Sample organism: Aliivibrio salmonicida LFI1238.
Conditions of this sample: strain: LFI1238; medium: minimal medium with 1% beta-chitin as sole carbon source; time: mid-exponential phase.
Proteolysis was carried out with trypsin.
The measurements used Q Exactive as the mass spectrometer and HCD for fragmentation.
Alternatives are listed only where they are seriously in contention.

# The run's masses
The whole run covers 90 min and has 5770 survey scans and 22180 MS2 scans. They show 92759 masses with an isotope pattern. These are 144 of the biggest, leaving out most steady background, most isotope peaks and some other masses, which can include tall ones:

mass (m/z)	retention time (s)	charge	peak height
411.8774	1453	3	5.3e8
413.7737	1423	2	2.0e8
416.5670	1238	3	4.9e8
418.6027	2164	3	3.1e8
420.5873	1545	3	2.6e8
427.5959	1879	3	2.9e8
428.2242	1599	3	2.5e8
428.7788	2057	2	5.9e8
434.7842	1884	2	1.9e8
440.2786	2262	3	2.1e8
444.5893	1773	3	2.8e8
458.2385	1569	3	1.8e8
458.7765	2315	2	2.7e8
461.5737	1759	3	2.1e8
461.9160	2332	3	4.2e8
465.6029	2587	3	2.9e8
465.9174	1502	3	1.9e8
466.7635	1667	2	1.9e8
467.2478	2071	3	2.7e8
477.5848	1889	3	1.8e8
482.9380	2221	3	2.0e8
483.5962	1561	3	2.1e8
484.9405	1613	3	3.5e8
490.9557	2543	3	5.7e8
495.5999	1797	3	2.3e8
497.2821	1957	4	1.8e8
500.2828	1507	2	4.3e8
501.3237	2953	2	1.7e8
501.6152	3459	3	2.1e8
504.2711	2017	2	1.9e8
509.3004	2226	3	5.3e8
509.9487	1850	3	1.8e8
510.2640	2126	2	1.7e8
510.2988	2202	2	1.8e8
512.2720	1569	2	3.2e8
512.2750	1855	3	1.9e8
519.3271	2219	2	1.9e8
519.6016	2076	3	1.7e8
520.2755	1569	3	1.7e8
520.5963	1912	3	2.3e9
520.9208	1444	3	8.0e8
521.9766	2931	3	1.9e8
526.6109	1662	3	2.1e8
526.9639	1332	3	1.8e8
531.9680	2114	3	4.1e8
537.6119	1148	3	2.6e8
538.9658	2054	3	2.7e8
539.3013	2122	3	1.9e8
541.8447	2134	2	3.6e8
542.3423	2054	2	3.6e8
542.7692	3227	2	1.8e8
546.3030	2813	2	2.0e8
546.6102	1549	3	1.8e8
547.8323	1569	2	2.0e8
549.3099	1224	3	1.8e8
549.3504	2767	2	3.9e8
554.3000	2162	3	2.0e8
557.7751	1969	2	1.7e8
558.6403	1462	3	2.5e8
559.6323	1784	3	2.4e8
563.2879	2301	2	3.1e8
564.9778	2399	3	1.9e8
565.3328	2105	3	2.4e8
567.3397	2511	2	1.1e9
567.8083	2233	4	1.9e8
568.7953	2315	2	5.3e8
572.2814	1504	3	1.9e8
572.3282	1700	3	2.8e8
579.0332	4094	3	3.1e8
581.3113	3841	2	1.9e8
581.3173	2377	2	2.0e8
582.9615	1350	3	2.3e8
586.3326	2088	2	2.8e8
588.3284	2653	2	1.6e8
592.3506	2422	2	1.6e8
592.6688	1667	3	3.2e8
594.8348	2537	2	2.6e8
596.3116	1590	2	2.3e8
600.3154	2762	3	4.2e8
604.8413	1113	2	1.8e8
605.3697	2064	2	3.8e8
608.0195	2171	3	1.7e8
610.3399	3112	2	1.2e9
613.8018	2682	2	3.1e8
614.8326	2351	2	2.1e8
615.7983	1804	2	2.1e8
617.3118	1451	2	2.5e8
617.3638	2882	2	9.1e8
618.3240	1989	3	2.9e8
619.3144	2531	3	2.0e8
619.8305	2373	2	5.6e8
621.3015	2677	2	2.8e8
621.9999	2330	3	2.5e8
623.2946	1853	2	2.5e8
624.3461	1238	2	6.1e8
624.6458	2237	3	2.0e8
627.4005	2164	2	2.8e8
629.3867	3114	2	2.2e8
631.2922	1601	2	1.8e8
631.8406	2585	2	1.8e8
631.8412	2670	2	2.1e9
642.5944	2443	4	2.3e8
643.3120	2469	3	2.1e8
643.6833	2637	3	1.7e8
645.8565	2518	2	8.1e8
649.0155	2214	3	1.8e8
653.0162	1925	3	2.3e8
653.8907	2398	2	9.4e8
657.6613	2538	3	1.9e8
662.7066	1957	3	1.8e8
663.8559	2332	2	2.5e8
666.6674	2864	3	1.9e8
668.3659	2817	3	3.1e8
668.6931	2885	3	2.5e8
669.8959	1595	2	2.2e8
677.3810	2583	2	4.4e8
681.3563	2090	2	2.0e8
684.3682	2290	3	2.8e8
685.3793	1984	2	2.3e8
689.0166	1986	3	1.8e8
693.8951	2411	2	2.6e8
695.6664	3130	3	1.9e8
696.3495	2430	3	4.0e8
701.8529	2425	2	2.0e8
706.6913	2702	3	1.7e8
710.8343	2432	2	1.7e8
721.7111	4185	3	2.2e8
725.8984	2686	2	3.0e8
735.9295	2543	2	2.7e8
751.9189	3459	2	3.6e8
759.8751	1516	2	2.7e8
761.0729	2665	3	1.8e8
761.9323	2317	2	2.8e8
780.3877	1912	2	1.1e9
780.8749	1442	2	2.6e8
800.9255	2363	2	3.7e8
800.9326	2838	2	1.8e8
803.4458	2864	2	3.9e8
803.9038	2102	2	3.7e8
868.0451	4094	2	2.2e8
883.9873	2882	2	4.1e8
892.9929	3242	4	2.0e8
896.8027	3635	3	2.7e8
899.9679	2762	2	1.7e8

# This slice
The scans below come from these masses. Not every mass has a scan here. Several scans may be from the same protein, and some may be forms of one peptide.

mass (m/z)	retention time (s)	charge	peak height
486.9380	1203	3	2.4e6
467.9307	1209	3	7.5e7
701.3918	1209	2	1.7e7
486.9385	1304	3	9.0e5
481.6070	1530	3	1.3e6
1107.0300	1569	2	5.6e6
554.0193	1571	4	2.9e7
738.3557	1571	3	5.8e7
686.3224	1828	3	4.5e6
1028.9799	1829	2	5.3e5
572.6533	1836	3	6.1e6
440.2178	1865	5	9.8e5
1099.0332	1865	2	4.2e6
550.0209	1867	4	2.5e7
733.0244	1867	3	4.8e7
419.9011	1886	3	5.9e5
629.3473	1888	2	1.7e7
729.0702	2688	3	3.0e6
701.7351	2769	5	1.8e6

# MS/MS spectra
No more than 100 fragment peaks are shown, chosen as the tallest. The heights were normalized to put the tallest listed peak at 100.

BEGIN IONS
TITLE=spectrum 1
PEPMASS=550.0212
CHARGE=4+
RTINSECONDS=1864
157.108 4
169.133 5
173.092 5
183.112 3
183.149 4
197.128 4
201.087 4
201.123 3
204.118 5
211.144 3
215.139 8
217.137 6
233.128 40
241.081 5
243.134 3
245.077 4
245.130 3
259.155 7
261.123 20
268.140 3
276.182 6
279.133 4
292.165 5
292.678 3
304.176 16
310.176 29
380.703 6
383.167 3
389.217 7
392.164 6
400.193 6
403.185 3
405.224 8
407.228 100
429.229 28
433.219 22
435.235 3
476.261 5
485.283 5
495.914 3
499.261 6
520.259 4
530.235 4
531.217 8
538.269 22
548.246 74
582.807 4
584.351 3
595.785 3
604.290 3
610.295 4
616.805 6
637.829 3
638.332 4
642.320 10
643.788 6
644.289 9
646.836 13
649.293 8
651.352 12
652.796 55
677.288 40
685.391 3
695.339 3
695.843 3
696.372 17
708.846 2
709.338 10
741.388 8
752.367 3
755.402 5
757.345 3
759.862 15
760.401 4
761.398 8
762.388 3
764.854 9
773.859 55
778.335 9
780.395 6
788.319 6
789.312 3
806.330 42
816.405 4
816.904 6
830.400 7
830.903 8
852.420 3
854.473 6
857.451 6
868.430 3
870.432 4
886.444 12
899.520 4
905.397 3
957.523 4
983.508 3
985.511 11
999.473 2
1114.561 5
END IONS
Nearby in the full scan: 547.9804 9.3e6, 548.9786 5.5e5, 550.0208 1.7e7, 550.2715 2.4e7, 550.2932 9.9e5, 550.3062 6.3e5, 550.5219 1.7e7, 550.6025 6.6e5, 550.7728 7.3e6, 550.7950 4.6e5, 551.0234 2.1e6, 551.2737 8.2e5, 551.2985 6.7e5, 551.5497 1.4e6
Peak assignments: 310.18 y2 +YK; 407.23 y3 +P; 204.12 y3++; 538.27 y4 +M; 651.35 y5 +I; 780.40 y6 +E; 582.81 y9++ +RDI; 646.84 y10++ +Q; 696.37 y11++ +V; 304.18 b2 +RF; 433.22 b3 +E; 548.25 b4 +D; 677.29 b5 +E; 806.33 b6 +E; 905.40 b7 +V; 652.80 b10++ +QRD; 709.34 b11++ +I; 773.86 b12++ +E; 830.40 b13++ +I; 292.17 y2-H2O; 389.22 y3-H2O; 520.26 y4-H2O; 261.12 y4-NH3++; 762.39 y6-H2O; 637.83 y10-H2O++; 816.41 y13-H2O++; 816.90 y13-NH3++; 530.24 b4-H2O; 531.22 b4-NH3; 788.32 b6-H2O; 643.79 b10-H2O++; 644.29 b10-NH3++; 764.85 b12-H2O++; 276.18 a2; 405.22 a3; 649.29 a5; 778.34 a6; 215.14 IE-CO internal; 217.14 IM-CO internal; 243.13 IE internal; 245.08 ED internal; 245.13 IM internal; 392.16 MPY internal; 400.19 QRD internal; 499.26 VQRD internal; 638.33 y10-H2O++ M+1; 830.90 b13++ M+1
Likeliest peptide: RFEDEEVQRDIEIMPYK 0.99

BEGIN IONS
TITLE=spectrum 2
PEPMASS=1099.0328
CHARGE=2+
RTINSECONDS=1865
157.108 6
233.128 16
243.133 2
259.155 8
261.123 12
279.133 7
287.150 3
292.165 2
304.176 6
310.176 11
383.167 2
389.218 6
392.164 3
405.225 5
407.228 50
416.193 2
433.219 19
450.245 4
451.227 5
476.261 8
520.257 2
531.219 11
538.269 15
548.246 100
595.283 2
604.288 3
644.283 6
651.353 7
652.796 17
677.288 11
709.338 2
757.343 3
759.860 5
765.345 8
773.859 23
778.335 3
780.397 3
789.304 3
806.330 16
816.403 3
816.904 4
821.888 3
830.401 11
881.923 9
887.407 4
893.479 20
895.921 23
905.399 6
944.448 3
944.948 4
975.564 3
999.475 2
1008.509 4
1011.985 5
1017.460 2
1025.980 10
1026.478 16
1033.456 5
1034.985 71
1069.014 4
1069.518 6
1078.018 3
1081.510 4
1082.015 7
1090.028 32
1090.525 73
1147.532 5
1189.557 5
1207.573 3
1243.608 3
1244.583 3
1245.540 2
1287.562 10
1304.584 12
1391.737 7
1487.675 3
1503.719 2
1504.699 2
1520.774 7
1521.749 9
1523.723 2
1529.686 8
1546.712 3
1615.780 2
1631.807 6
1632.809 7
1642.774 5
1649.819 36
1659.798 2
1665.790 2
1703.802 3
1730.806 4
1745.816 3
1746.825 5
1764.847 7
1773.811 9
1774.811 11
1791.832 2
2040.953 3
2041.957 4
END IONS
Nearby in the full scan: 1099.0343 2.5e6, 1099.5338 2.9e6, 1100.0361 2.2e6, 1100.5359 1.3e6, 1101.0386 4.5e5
The same neutral mass as scan 1, at another charge and at about the same time. Recurring here: that scan's b11++, b12++, b13++, y2, y3, y4, y5 and y6.
Peak assignments: 310.18 y2 +YK; 407.23 y3 +P; 538.27 y4 +M; 651.35 y5 +I; 780.40 y6 +E; 893.48 y7 +I; 1008.51 y8 +D; 1391.74 y11 +VQR; 1520.77 y12 +E; 1649.82 y13 +E; 1764.85 y14 +D; 2040.95 y16 +FE; 304.18 b2 +RF; 433.22 b3 +E; 548.25 b4 +D; 677.29 b5 +E; 806.33 b6 +E; 905.40 b7 +V; 1033.46 b8 +Q; 1189.56 b9 +R; 595.28 b9++; 1304.58 b10 +D; 652.80 b10++; 709.34 b11++ +I; 1546.71 b12 +E; 773.86 b12++; 1659.80 b13 +I; 830.40 b13++; 895.92 b14++ +M; 944.45 b15++ +P; 1025.98 b16++ +Y; 292.17 y2-H2O; 389.22 y3-H2O; 520.26 y4-H2O; 1631.81 y13-H2O; 816.40 y13-H2O++; 816.90 y13-NH3++; 1746.83 y14-H2O; 1011.99 y16-H2O++; 287.15 b2-NH3; 416.19 b3-NH3; 531.22 b4-NH3; 789.30 b6-NH3; 1287.56 b10-NH3; 644.28 b10-NH3++; 1529.69 b12-NH3; 765.35 b12-NH3++; 1642.77 b13-NH3; 821.89 b13-NH3++; 1773.81 b14-NH3; 1017.46 b16-NH3++; 405.23 a3; 778.34 a6; 1090.03 precursor-H2O++; 1090.53 precursor-NH3++; 233.13 PY-CO internal; 243.13 IE internal; 261.12 PY internal; 392.16 MPY internal; 944.95 b15++ M+1; 1026.48 b16++ M+1; 1632.81 y13-H2O M+1; 1774.81 b14-NH3 M+1; 2041.96 y16 M+1
Likeliest peptide: RFEDEEVQRDIEIMPYK 0.99

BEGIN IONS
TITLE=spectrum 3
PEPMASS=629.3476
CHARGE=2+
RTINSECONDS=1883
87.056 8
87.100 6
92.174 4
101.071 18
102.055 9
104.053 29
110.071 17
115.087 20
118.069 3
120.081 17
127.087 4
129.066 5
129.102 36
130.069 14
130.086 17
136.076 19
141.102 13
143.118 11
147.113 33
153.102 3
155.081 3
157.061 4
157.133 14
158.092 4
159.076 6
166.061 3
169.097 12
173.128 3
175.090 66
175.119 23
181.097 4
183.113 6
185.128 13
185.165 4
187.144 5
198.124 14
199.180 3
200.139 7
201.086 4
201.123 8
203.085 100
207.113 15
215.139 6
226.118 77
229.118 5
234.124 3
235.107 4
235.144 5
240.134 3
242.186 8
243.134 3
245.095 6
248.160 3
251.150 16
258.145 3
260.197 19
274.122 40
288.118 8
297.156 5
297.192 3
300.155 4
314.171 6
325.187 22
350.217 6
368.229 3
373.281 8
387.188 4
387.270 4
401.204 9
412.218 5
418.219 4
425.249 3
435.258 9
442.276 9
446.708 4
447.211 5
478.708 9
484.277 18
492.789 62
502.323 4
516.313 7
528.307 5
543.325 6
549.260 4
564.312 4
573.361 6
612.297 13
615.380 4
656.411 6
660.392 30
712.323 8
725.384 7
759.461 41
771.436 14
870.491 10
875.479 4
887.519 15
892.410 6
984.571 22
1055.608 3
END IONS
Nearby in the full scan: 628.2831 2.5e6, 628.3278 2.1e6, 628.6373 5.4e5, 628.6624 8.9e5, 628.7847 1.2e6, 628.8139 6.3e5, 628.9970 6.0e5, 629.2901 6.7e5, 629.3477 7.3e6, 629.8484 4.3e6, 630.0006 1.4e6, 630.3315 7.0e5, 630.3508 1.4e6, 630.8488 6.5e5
Peak assignments: 147.11 y1 +K; 260.20 y2 +L; 373.28 y3 +I; 502.32 y4 +E; 573.36 y5 +A; 660.39 y6 +S; 759.46 y7 +V; 887.52 y8 +Q; 984.57 y9 +P; 492.79 y9++; 1055.61 y10 +A; 528.31 y10++; 203.09 b2 +MA; 274.12 b3 +A; 129.10 y1-H2O; 130.09 y1-NH3; 242.19 y2-H2O; 870.49 y8-NH3; 435.26 y8-H2O++; 484.28 y9-NH3++; 175.09 a2; 141.10 AP-CO internal; 159.08 SA internal; 169.10 AP internal; 198.12 PQ-CO internal; 201.09 AE internal; 215.14 EI-CO internal; 226.12 PQ internal; 240.13 AAP internal; 243.13 EI internal; 258.15 VSA internal; 288.12 SAE internal; 297.16 APQ internal; 314.17 AEI internal; 325.19 PQV internal; 387.19 VSAE internal; 401.20 SAEI internal; 412.22 PQVS internal; 612.30 PQVSAE internal; 101.07 imm Q; 102.06 imm E; 104.05 imm M
Likeliest peptide: MAAPQVSAEILK 0.99

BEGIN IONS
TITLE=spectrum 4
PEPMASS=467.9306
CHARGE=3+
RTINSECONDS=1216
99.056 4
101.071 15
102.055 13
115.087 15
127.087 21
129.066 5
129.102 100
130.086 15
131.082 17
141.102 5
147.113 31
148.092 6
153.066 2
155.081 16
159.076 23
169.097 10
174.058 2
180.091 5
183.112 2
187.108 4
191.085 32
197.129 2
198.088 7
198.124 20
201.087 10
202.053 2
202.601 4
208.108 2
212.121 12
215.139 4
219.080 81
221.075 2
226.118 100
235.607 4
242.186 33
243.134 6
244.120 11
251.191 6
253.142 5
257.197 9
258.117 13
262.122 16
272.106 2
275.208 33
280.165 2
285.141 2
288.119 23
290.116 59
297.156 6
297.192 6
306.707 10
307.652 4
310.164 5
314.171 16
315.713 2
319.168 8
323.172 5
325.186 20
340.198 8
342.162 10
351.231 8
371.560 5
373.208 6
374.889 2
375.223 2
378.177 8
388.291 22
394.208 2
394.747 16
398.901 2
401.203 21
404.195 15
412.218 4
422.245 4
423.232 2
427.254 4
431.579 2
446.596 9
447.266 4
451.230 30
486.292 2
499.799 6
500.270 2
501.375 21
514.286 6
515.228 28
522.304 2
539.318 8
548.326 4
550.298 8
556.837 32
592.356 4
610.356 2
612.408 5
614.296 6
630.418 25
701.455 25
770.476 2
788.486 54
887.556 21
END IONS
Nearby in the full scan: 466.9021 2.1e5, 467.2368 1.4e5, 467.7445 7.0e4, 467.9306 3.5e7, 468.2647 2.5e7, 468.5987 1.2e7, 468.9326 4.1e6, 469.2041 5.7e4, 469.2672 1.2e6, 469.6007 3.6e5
Peak assignments: 147.11 y1 +K; 275.21 y2 +K; 388.29 y3 +L; 501.38 y4 +I; 251.19 y4++; 630.42 y5 +E; 315.71 y5++; 701.46 y6 +A; 351.23 y6++; 788.49 y7 +S; 394.75 y7++; 887.56 y8 +V; 556.84 y10++ +PQ; 371.56 y10+++; 592.36 y11++ +A; 219.08 b2 +M[Oxidation]A; 290.12 b3 +A; 515.23 b5 +PQ; 614.30 b6 +V; 129.10 y1-H2O; 130.09 y1-NH3; 257.20 y2-H2O; 612.41 y5-H2O; 306.71 y5-H2O++; 770.48 y7-H2O; 499.80 y9-NH3++; 548.33 y10-NH3++; 155.08 b2-CH4SO; 226.12 b3-CH4SO; 272.11 b3-H2O; 323.17 b4-CH4SO; 451.23 b5-CH4SO; 550.30 b6-CH4SO; 191.09 a2; 262.12 a3; 446.60 precursor-CH4SO+++; 131.08 SA-CO internal; 141.10 AP-CO internal; 159.08 SA internal; 169.10 AP internal; 187.11 VS internal; 201.09 AE internal; 215.14 EI-CO internal; 242.19 LK internal; 243.13 EI internal; 288.12 SAE internal; 297.16 APQ internal; 314.17 AEI internal; 325.19 PQV internal; 401.20 SAEI internal; 412.22 PQVS internal; 427.25 AEIL internal; 101.07 imm Q; 102.06 imm E
Likeliest peptide: M[Oxidation]AAPQVSAEILKK 0.99

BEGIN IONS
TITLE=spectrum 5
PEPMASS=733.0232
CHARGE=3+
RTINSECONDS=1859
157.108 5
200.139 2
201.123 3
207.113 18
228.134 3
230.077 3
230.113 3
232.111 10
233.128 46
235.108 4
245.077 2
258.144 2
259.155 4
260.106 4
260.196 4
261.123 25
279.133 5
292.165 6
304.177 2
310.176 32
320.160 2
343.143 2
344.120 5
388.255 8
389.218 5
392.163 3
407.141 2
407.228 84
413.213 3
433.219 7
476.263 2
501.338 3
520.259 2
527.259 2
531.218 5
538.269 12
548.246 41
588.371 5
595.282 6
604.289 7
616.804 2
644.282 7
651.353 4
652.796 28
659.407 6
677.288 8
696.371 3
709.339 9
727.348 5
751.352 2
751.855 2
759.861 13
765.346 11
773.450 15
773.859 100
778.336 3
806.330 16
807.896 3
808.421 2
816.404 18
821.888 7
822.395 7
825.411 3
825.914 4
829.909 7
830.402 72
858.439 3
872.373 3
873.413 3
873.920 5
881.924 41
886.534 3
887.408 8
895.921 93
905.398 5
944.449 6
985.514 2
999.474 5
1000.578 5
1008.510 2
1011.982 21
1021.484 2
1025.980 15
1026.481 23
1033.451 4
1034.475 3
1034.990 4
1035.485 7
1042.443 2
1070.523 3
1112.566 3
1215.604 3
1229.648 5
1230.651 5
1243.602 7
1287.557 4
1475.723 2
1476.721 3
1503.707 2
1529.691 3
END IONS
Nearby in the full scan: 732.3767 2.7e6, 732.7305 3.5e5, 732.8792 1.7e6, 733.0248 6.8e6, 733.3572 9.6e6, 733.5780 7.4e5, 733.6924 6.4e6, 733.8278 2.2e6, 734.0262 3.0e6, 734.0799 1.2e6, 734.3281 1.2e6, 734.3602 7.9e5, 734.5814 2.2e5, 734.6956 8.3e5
The same neutral mass as scan 2, at another charge and at about the same time. The peaks in common include scan 2's b14++, b15++, b16++, y2, y3, y4, y5 and y8.
Peak assignments: 310.18 y2 +YK; 407.23 y3 +P; 538.27 y4 +M; 651.35 y5 +I; 1008.51 y8 +DIE; 696.37 y11++ +VQR; 825.41 y13++ +EE; 304.18 b2 +RF; 433.22 b3 +E; 548.25 b4 +D; 677.29 b5 +E; 806.33 b6 +E; 905.40 b7 +V; 1033.45 b8 +Q; 595.28 b9++ +R; 652.80 b10++ +D; 709.34 b11++ +I; 773.86 b12++ +E; 830.40 b13++ +I; 895.92 b14++ +M; 944.45 b15++ +P; 1025.98 b16++ +Y; 292.17 y2-H2O; 389.22 y3-H2O; 520.26 y4-H2O; 261.12 y4-NH3++; 816.40 y13-H2O++; 873.92 y14-H2O++; 1011.98 y16-H2O++; 531.22 b4-NH3; 1287.56 b10-NH3; 644.28 b10-NH3++; 1529.69 b12-NH3; 765.35 b12-NH3++; 821.89 b13-NH3++; 887.41 b14-NH3++; 778.34 a6; 727.35 precursor-NH3+++; 200.14 VQ-CO internal; 228.13 VQ internal; 245.08 ED internal; 392.16 MPY internal; 822.40 b13-NH3++ M+1; 825.91 y13++ M+1; 1026.48 b16++ M+1
Likeliest peptide: RFEDEEVQRDIEIMPYK 0.99

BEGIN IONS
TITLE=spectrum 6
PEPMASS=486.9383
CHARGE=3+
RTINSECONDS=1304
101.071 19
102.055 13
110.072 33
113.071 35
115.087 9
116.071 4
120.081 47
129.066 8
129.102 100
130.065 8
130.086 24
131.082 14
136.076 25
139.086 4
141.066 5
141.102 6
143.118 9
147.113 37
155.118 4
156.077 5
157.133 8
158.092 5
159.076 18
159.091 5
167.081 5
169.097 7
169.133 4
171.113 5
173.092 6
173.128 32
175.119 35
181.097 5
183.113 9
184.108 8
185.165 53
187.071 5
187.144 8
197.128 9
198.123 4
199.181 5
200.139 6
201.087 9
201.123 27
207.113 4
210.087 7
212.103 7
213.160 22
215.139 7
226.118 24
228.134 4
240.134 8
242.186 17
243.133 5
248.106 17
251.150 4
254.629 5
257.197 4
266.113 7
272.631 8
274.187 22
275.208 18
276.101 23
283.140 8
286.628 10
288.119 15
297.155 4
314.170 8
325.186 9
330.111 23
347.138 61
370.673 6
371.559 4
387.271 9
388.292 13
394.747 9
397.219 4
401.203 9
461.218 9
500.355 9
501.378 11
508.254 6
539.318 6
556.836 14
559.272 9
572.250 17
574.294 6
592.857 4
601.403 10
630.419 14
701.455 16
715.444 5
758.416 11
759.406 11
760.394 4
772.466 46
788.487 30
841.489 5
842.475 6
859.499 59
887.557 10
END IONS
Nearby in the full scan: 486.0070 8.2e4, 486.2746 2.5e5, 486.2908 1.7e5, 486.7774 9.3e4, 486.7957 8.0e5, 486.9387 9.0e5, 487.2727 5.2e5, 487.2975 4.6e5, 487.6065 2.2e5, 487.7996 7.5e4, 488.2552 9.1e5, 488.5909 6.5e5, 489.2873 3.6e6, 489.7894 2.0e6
Compared with scan 4, this peptide measures about 57.02 Da heavier. The peaks in common include that scan's y4, y5, y6, y7, y7++, y8, y10++ and y10+++. Shifted by that mass: scan 4's b2 to 276.10, b3 to 347.14, b5 to 572.25.
Peak assignments: 147.11 y1 +K; 275.21 y2 +K; 388.29 y3 +L; 501.38 y4 +I; 630.42 y5 +E; 701.46 y6 +A; 788.49 y7 +S; 394.75 y7++; 887.56 y8 +V; 556.84 y10++ +PQ; 371.56 y10+++; 276.10 b2 +[Carbamidomethyl]-M[Oxidation]A; 347.14 b3 +A; 572.25 b5 +PQ; 129.10 y1-H2O; 130.09 y1-NH3; 257.20 y2-H2O; 212.10 b2-CH4SO; 283.14 b3-CH4SO; 508.25 b5-CH4SO; 248.11 a2; 240.13 AAP internal; 288.12 SAE internal; 297.16 APQ internal; 314.17 AEI internal; 325.19 PQV internal; 401.20 SAEI internal; 101.07 imm Q; 102.06 imm E
Likeliest peptide: [Carbamidomethyl]-M[Oxidation]AAPQVSAEILKK 0.70 or another sequence or form 0.30

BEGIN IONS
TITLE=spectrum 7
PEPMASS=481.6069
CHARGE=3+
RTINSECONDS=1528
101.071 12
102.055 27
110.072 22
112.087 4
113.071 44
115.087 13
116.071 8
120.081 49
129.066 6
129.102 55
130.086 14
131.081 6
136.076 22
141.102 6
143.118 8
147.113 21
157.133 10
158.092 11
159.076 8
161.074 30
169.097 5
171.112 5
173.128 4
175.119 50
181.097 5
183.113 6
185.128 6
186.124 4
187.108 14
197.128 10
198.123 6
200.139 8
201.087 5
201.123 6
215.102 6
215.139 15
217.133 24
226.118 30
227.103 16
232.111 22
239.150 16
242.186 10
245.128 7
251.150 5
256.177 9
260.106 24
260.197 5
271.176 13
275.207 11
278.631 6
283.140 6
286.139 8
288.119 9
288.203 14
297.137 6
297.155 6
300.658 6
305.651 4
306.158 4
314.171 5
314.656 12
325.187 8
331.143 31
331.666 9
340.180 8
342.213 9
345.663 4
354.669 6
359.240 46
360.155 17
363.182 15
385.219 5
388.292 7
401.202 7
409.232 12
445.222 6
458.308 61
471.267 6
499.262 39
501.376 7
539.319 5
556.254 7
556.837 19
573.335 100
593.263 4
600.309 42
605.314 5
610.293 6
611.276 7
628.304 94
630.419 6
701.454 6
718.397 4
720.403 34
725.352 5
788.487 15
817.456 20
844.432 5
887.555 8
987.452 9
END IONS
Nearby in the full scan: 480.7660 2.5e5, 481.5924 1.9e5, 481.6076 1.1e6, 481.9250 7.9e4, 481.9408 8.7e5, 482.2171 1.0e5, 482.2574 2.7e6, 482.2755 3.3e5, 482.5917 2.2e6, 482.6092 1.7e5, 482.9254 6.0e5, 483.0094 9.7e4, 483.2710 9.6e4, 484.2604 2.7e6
Compared with scan 4, the neutral mass is about 41.03 Da heavier. Shared peaks include scan 4's y2, y3, y4, y5, y6, y7, y8 and y10++. Moved by the same mass: that scan's b2 to 260.11, b3 to 331.14, b5 to 556.25.
Peak assignments: 147.11 y1 +K; 275.21 y2 +K; 388.29 y3 +L; 501.38 y4 +I; 630.42 y5 +E; 701.45 y6 +A; 788.49 y7 +S; 887.56 y8 +V; 556.84 y10++ +PQ; 260.11 b2 +[Carbamidomethyl]-MA; 331.14 b3 +A; 556.25 b5 +PQ; 129.10 y1-H2O; 130.09 y1-NH3; 161.07 a1; 232.11 a2; 101.07 imm Q; 102.06 imm E
Likeliest peptide: [Carbamidomethyl]-MAAPQVSAEILKK 0.70 or another sequence or form 0.30

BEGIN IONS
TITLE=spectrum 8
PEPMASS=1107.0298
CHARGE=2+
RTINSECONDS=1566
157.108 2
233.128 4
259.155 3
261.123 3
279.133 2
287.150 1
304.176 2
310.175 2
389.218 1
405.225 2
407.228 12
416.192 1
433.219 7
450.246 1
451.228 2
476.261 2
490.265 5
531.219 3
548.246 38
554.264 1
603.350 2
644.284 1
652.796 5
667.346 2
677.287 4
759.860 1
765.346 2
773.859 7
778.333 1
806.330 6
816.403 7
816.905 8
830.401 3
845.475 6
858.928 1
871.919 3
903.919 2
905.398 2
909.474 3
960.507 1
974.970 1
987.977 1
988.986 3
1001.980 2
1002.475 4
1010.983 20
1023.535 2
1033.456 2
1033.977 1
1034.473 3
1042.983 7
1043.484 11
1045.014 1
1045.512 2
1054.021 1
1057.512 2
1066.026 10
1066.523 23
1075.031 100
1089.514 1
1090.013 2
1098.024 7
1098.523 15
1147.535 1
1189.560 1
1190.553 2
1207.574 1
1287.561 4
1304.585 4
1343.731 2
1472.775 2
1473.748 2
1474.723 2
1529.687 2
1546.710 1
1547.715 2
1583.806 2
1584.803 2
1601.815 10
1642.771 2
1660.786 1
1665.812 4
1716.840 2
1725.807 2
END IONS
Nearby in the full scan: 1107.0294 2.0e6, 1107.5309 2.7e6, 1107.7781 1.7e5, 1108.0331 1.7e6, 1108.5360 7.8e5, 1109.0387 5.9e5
Against scan 1, this peptide measures about 15.99 Da heavier. Recurring here: that scan's b5, b6, b7, b10++, b12++, b13++, y2 and y3. Shifted by that mass: that scan's y4 to 554.26, y5 to 667.35.
Peak assignments: 310.18 y2 +YK; 407.23 y3 +P; 554.26 y4 +M[Oxidation]; 667.35 y5 +I; 909.47 y7 +IE; 1665.81 y13; 304.18 b2 +RF; 433.22 b3 +E; 548.25 b4 +D; 677.29 b5 +E; 806.33 b6 +E; 905.40 b7 +V; 1033.46 b8 +Q; 1189.56 b9 +R; 1304.59 b10 +D; 652.80 b10++; 1546.71 b12 +IE; 773.86 b12++; 830.40 b13++ +I; 903.92 b14++ +M[Oxidation]; 1033.98 b16++ +PY; 389.22 y3-H2O; 490.27 y4-CH4SO; 603.35 y5-CH4SO; 845.48 y7-CH4SO; 960.51 y8-CH4SO; 1343.73 y11-CH4SO; 1472.78 y12-CH4SO; 1601.82 y13-CH4SO; 1716.84 y14-CH4SO; 287.15 b2-NH3; 416.19 b3-NH3; 531.22 b4-NH3; 1287.56 b10-NH3; 644.28 b10-NH3++; 1529.69 b12-NH3; 765.35 b12-NH3++; 1642.77 b13-NH3; 405.23 a3; 778.33 a6; 1075.03 precursor-CH4SO++; 1098.02 precursor-H2O++; 1098.52 precursor-NH3++; 1034.47 b16++ M+1; 1190.55 b9 M+1; 1547.72 b12 M+1
Likeliest peptide: RFEDEEVQRDIEIM[Oxidation]PYK 0.99

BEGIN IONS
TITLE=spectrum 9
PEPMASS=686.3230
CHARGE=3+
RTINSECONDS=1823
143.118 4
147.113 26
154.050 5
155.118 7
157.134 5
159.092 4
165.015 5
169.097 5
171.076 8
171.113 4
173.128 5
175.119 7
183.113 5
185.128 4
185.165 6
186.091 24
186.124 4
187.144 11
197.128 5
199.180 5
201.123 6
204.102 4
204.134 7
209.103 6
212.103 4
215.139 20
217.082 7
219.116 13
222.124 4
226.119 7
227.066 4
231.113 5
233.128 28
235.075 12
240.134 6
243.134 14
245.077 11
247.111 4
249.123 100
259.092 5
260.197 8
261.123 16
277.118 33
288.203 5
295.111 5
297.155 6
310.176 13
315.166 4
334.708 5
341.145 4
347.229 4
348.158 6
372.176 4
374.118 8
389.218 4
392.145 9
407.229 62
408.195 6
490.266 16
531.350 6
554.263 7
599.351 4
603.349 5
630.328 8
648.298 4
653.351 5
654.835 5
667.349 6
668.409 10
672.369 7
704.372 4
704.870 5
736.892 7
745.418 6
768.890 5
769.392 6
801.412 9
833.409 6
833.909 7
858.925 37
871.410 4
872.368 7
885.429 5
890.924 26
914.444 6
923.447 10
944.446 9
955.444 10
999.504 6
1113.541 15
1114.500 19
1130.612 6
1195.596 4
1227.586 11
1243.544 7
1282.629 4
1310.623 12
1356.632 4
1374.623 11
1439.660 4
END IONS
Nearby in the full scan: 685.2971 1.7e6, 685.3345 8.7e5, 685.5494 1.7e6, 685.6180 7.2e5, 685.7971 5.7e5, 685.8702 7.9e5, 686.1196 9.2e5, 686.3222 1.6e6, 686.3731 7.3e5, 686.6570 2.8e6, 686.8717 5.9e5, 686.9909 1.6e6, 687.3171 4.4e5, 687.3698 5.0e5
Against scan 8, this peptide measures about 156.10 Da lighter. Shared peaks include scan 8's y2, y3, y4 and y5. Moved by the same mass: that scan's b3 to 277.12 (b2 here), b4 to 392.15 (b3 here).
Peak assignments: 147.11 y1 +K; 310.18 y2 +Y; 407.23 y3 +P; 554.26 y4 +M[Oxidation]; 667.35 y5 +I; 654.84 y10++; 704.37 y11++ +V; 768.89 y12++ +E; 833.41 y13++ +E; 890.92 y14++ +D; 955.44 y15++ +E; 277.12 b2 +FE; 392.15 b3 +D; 389.22 y3-H2O; 490.27 y4-CH4SO; 603.35 y5-CH4SO; 672.37 y11-CH4SO++; 736.89 y12-CH4SO++; 801.41 y13-CH4SO++; 858.93 y14-CH4SO++; 923.45 y15-CH4SO++; 249.12 a2; 374.12 EDE internal; 704.87 y11++ M+1; 769.39 y12++ M+1; 833.91 y13++ M+1
Likeliest peptide: FEDEEVQRDIEIM[Oxidation]PYK 0.99

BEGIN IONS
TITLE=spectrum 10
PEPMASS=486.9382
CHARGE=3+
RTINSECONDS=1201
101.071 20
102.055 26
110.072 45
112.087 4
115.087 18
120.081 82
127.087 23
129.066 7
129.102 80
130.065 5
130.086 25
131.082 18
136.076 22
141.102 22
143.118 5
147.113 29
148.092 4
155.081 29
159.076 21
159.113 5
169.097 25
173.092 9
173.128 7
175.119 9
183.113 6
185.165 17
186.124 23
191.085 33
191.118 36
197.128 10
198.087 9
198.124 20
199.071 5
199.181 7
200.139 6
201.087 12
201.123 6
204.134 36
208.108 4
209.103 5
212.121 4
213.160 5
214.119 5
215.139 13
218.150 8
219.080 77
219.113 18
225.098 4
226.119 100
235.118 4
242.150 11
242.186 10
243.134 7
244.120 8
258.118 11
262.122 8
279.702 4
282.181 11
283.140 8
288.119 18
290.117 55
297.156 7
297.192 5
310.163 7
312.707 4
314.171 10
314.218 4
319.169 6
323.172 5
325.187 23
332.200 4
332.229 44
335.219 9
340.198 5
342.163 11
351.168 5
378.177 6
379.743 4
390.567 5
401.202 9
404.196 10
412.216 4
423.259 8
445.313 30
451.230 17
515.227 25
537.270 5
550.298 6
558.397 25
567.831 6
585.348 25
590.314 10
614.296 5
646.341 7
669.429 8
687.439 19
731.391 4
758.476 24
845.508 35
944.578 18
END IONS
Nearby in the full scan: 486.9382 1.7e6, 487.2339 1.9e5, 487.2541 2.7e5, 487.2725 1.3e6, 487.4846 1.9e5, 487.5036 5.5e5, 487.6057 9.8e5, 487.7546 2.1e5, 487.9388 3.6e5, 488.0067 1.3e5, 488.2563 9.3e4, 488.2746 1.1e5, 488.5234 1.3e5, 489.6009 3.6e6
Relative to scan 4, this peptide measures about 57.02 Da heavier. Recurring here: scan 4's b2, b3, b5, b6 and y1. Shifted by that mass, divided by the ion's charge: scan 4's y2 to 332.23, y3 to 445.31, y4 to 558.40, y4++ to 279.70, y5 to 687.44.
Peak assignments: 147.11 y1 +K; 332.23 y2 +K[Carbamidomethyl]; 445.31 y3 +L; 558.40 y4 +I; 279.70 y4++; 687.44 y5 +E; 758.48 y6 +A; 379.74 y6++; 845.51 y7 +S; 423.26 y7++; 944.58 y8 +V; 585.35 y10++ +PQ; 390.57 y10+++; 219.08 b2 +M[Oxidation]A; 290.12 b3 +A; 515.23 b5 +PQ; 614.30 b6 +V; 129.10 y1-H2O; 130.09 y1-NH3; 314.22 y2-H2O; 669.43 y5-H2O; 335.22 y5-H2O++; 155.08 b2-CH4SO; 226.12 b3-CH4SO; 323.17 b4-CH4SO; 451.23 b5-CH4SO; 550.30 b6-CH4SO; 191.09 a2; 262.12 a3; 288.12 SAE internal; 297.16 APQ internal; 314.17 AEI internal; 325.19 PQV internal; 401.20 SAEI internal; 412.22 PQVS internal; 101.07 imm Q; 102.06 imm E
Likeliest peptide: M[Oxidation]AAPQVSAEILK[Carbamidomethyl]K 0.75 or another sequence or form 0.25

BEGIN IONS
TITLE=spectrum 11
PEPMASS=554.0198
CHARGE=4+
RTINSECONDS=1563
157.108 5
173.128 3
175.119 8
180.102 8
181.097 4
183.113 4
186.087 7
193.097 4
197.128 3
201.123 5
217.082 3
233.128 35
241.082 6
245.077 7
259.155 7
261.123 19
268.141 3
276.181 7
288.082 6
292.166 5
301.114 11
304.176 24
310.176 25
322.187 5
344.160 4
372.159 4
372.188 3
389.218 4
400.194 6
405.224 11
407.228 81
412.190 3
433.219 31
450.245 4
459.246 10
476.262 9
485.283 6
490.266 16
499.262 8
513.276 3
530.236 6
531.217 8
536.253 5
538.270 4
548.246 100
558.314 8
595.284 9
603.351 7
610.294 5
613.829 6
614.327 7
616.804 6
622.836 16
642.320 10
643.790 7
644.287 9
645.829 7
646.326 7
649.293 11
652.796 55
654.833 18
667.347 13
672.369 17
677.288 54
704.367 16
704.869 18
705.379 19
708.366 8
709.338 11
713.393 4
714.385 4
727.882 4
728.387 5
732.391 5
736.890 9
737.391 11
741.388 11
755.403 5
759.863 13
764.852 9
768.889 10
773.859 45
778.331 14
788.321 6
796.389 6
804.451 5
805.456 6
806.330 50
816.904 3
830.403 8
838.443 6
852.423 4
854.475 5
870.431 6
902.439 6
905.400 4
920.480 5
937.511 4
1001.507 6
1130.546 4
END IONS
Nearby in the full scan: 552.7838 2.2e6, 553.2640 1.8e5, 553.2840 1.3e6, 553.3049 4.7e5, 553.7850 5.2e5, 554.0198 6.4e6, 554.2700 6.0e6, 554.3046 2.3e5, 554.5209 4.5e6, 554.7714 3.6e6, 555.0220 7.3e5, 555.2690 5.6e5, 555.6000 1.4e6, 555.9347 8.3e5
Same neutral mass as scan 8, in a different charge state and at about the same time. Recurring here: that scan's b6, b7, b10++, b12++, b13++, y2, y3 and y5.
Peak assignments: 310.18 y2 +YK; 407.23 y3 +P; 667.35 y5 +IM[Oxidation]; 796.39 y6 +E; 654.83 y10++; 704.37 y11++ +V; 768.89 y12++ +E; 304.18 b2 +RF; 433.22 b3 +E; 548.25 b4 +D; 677.29 b5 +E; 806.33 b6 +E; 905.40 b7 +V; 595.28 b9++ +QR; 652.80 b10++ +D; 709.34 b11++ +I; 773.86 b12++ +E; 830.40 b13++ +I; 292.17 y2-H2O; 389.22 y3-H2O; 490.27 y4-CH4SO; 536.25 y4-H2O; 603.35 y5-CH4SO; 732.39 y6-CH4SO; 622.84 y10-CH4SO++; 645.83 y10-H2O++; 646.33 y10-NH3++; 672.37 y11-CH4SO++; 736.89 y12-CH4SO++; 530.24 b4-H2O; 531.22 b4-NH3; 788.32 b6-H2O; 643.79 b10-H2O++; 644.29 b10-NH3++; 764.85 b12-H2O++; 276.18 a2; 405.22 a3; 649.29 a5; 778.33 a6; 217.08 ED-CO internal; 233.13 PY-CO internal; 245.08 ED internal; 261.12 PY internal; 400.19 QRD internal; 499.26 VQRD internal; 513.28 EVQR internal; 704.87 y11++ M+1; 737.39 y12-CH4SO++ M+1
Likeliest peptide: RFEDEEVQRDIEIM[Oxidation]PYK 0.99

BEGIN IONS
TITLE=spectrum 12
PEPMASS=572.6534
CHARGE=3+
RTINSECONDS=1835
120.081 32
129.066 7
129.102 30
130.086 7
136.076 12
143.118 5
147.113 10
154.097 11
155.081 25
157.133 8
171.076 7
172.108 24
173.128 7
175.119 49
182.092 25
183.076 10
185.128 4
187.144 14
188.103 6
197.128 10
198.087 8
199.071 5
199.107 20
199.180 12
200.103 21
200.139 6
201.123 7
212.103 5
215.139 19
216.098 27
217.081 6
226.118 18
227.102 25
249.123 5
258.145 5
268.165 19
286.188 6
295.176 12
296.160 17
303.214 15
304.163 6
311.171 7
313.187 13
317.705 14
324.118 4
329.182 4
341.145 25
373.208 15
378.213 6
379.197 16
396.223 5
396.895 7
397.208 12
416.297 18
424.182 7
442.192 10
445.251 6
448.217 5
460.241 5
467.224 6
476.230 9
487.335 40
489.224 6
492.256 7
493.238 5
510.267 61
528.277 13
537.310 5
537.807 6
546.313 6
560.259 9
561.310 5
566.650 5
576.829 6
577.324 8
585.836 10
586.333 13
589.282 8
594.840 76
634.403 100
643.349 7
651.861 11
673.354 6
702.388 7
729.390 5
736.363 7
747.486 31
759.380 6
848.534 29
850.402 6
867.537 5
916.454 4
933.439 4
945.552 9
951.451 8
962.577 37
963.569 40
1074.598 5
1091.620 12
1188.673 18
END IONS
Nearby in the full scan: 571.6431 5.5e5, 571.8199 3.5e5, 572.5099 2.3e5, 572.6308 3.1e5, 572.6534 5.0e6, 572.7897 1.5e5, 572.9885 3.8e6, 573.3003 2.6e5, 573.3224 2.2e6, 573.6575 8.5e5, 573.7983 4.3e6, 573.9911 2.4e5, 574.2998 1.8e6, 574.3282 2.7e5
Peak assignments: 175.12 y1 +R; 303.21 y2 +K; 416.30 y3 +I; 487.34 y4 +A; 634.40 y5 +F; 317.71 y5++; 747.49 y6 +L; 848.53 y7 +T; 962.58 y8 +N; 1091.62 y9 +Q[Deamidated]; 546.31 y9++; 1188.67 y10 +P; 594.84 y10++; 651.86 y11++ +N; 702.39 y12++ +T; 200.10 b2 +QA; 313.19 b3 +I; 528.28 b5 +TN; 286.19 y2-NH3; 200.14 y3-NH3++; 945.55 y8-NH3; 1074.60 y9-NH3; 537.31 y9-H2O++; 585.84 y10-H2O++; 643.35 y11-NH3++; 182.09 b2-H2O; 183.08 b2-NH3; 295.18 b3-H2O; 296.16 b3-NH3; 396.22 b4-H2O; 397.21 b4-NH3; 510.27 b5-H2O; 736.36 b7-H2O; 850.40 b8-H2O; 951.45 b9-H2O; 172.11 a2; 566.65 precursor-H2O+++; 157.13 AI-CO internal; 185.13 AI internal; 187.14 IT-CO internal; 188.10 TN-CO internal; 197.13 IT-H2O internal; 198.09 TN-H2O internal; 199.11 PQ[Deamidated]-CO internal; 212.10 NP internal; 215.14 IT internal; 216.10 TN internal; 227.10 PQ[Deamidated] internal; 311.17 ITN-H2O internal; 329.18 ITN internal; 341.15 NPQ[Deamidated] internal; 442.19 TNPQ[Deamidated] internal; 120.08 imm F; 537.81 y9-H2O++ M+1; 586.33 y10-H2O++ M+1
Likeliest peptide: QAITNPQ[Deamidated]NTLFAIKR 0.60 or QAITNPQN[Deamidated]TLFAIKR 0.40
The doubt is over which residue is modified.

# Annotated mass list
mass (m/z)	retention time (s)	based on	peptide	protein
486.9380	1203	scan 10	M[Oxidation]AAPQVSAEILK[Carbamidomethyl]K (uncertain)	dnaK, if the peptide is right
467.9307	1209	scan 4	M[Oxidation]AAPQVSAEILKK	dnaK
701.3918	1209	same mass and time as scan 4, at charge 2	M[Oxidation]AAPQVSAEILKK	dnaK
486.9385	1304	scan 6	[Carbamidomethyl]-M[Oxidation]AAPQVSAEILKK (uncertain)	dnaK, if the peptide is right
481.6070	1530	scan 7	[Carbamidomethyl]-MAAPQVSAEILKK (uncertain)	dnaK, if the peptide is right
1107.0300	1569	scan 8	RFEDEEVQRDIEIM[Oxidation]PYK	dnaK
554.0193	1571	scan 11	RFEDEEVQRDIEIM[Oxidation]PYK	dnaK
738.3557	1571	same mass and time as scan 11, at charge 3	RFEDEEVQRDIEIM[Oxidation]PYK	dnaK
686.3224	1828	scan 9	FEDEEVQRDIEIM[Oxidation]PYK	dnaK
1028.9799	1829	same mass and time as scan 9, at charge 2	FEDEEVQRDIEIM[Oxidation]PYK	dnaK
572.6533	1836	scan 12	QAITNPQ[Deamidated]NTLFAIKR (site uncertain)	dnaK
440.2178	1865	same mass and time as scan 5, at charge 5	RFEDEEVQRDIEIMPYK	dnaK
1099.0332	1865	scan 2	RFEDEEVQRDIEIMPYK	dnaK
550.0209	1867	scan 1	RFEDEEVQRDIEIMPYK	dnaK
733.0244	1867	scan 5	RFEDEEVQRDIEIMPYK	dnaK
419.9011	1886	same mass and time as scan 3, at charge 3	MAAPQVSAEILK	dnaK
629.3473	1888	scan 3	MAAPQVSAEILK	dnaK
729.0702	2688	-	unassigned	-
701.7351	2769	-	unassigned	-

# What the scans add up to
- Scans 1, 2, 3, 4, 5, 8, 9, 11 and 12: 5 peptides of Chaperone protein DnaK (dnaK, B6EKA1). These scans cover residues 56-70, 75-91 and 109-121 of its 633 residues. Scans 6, 7 and 10 may belong here too.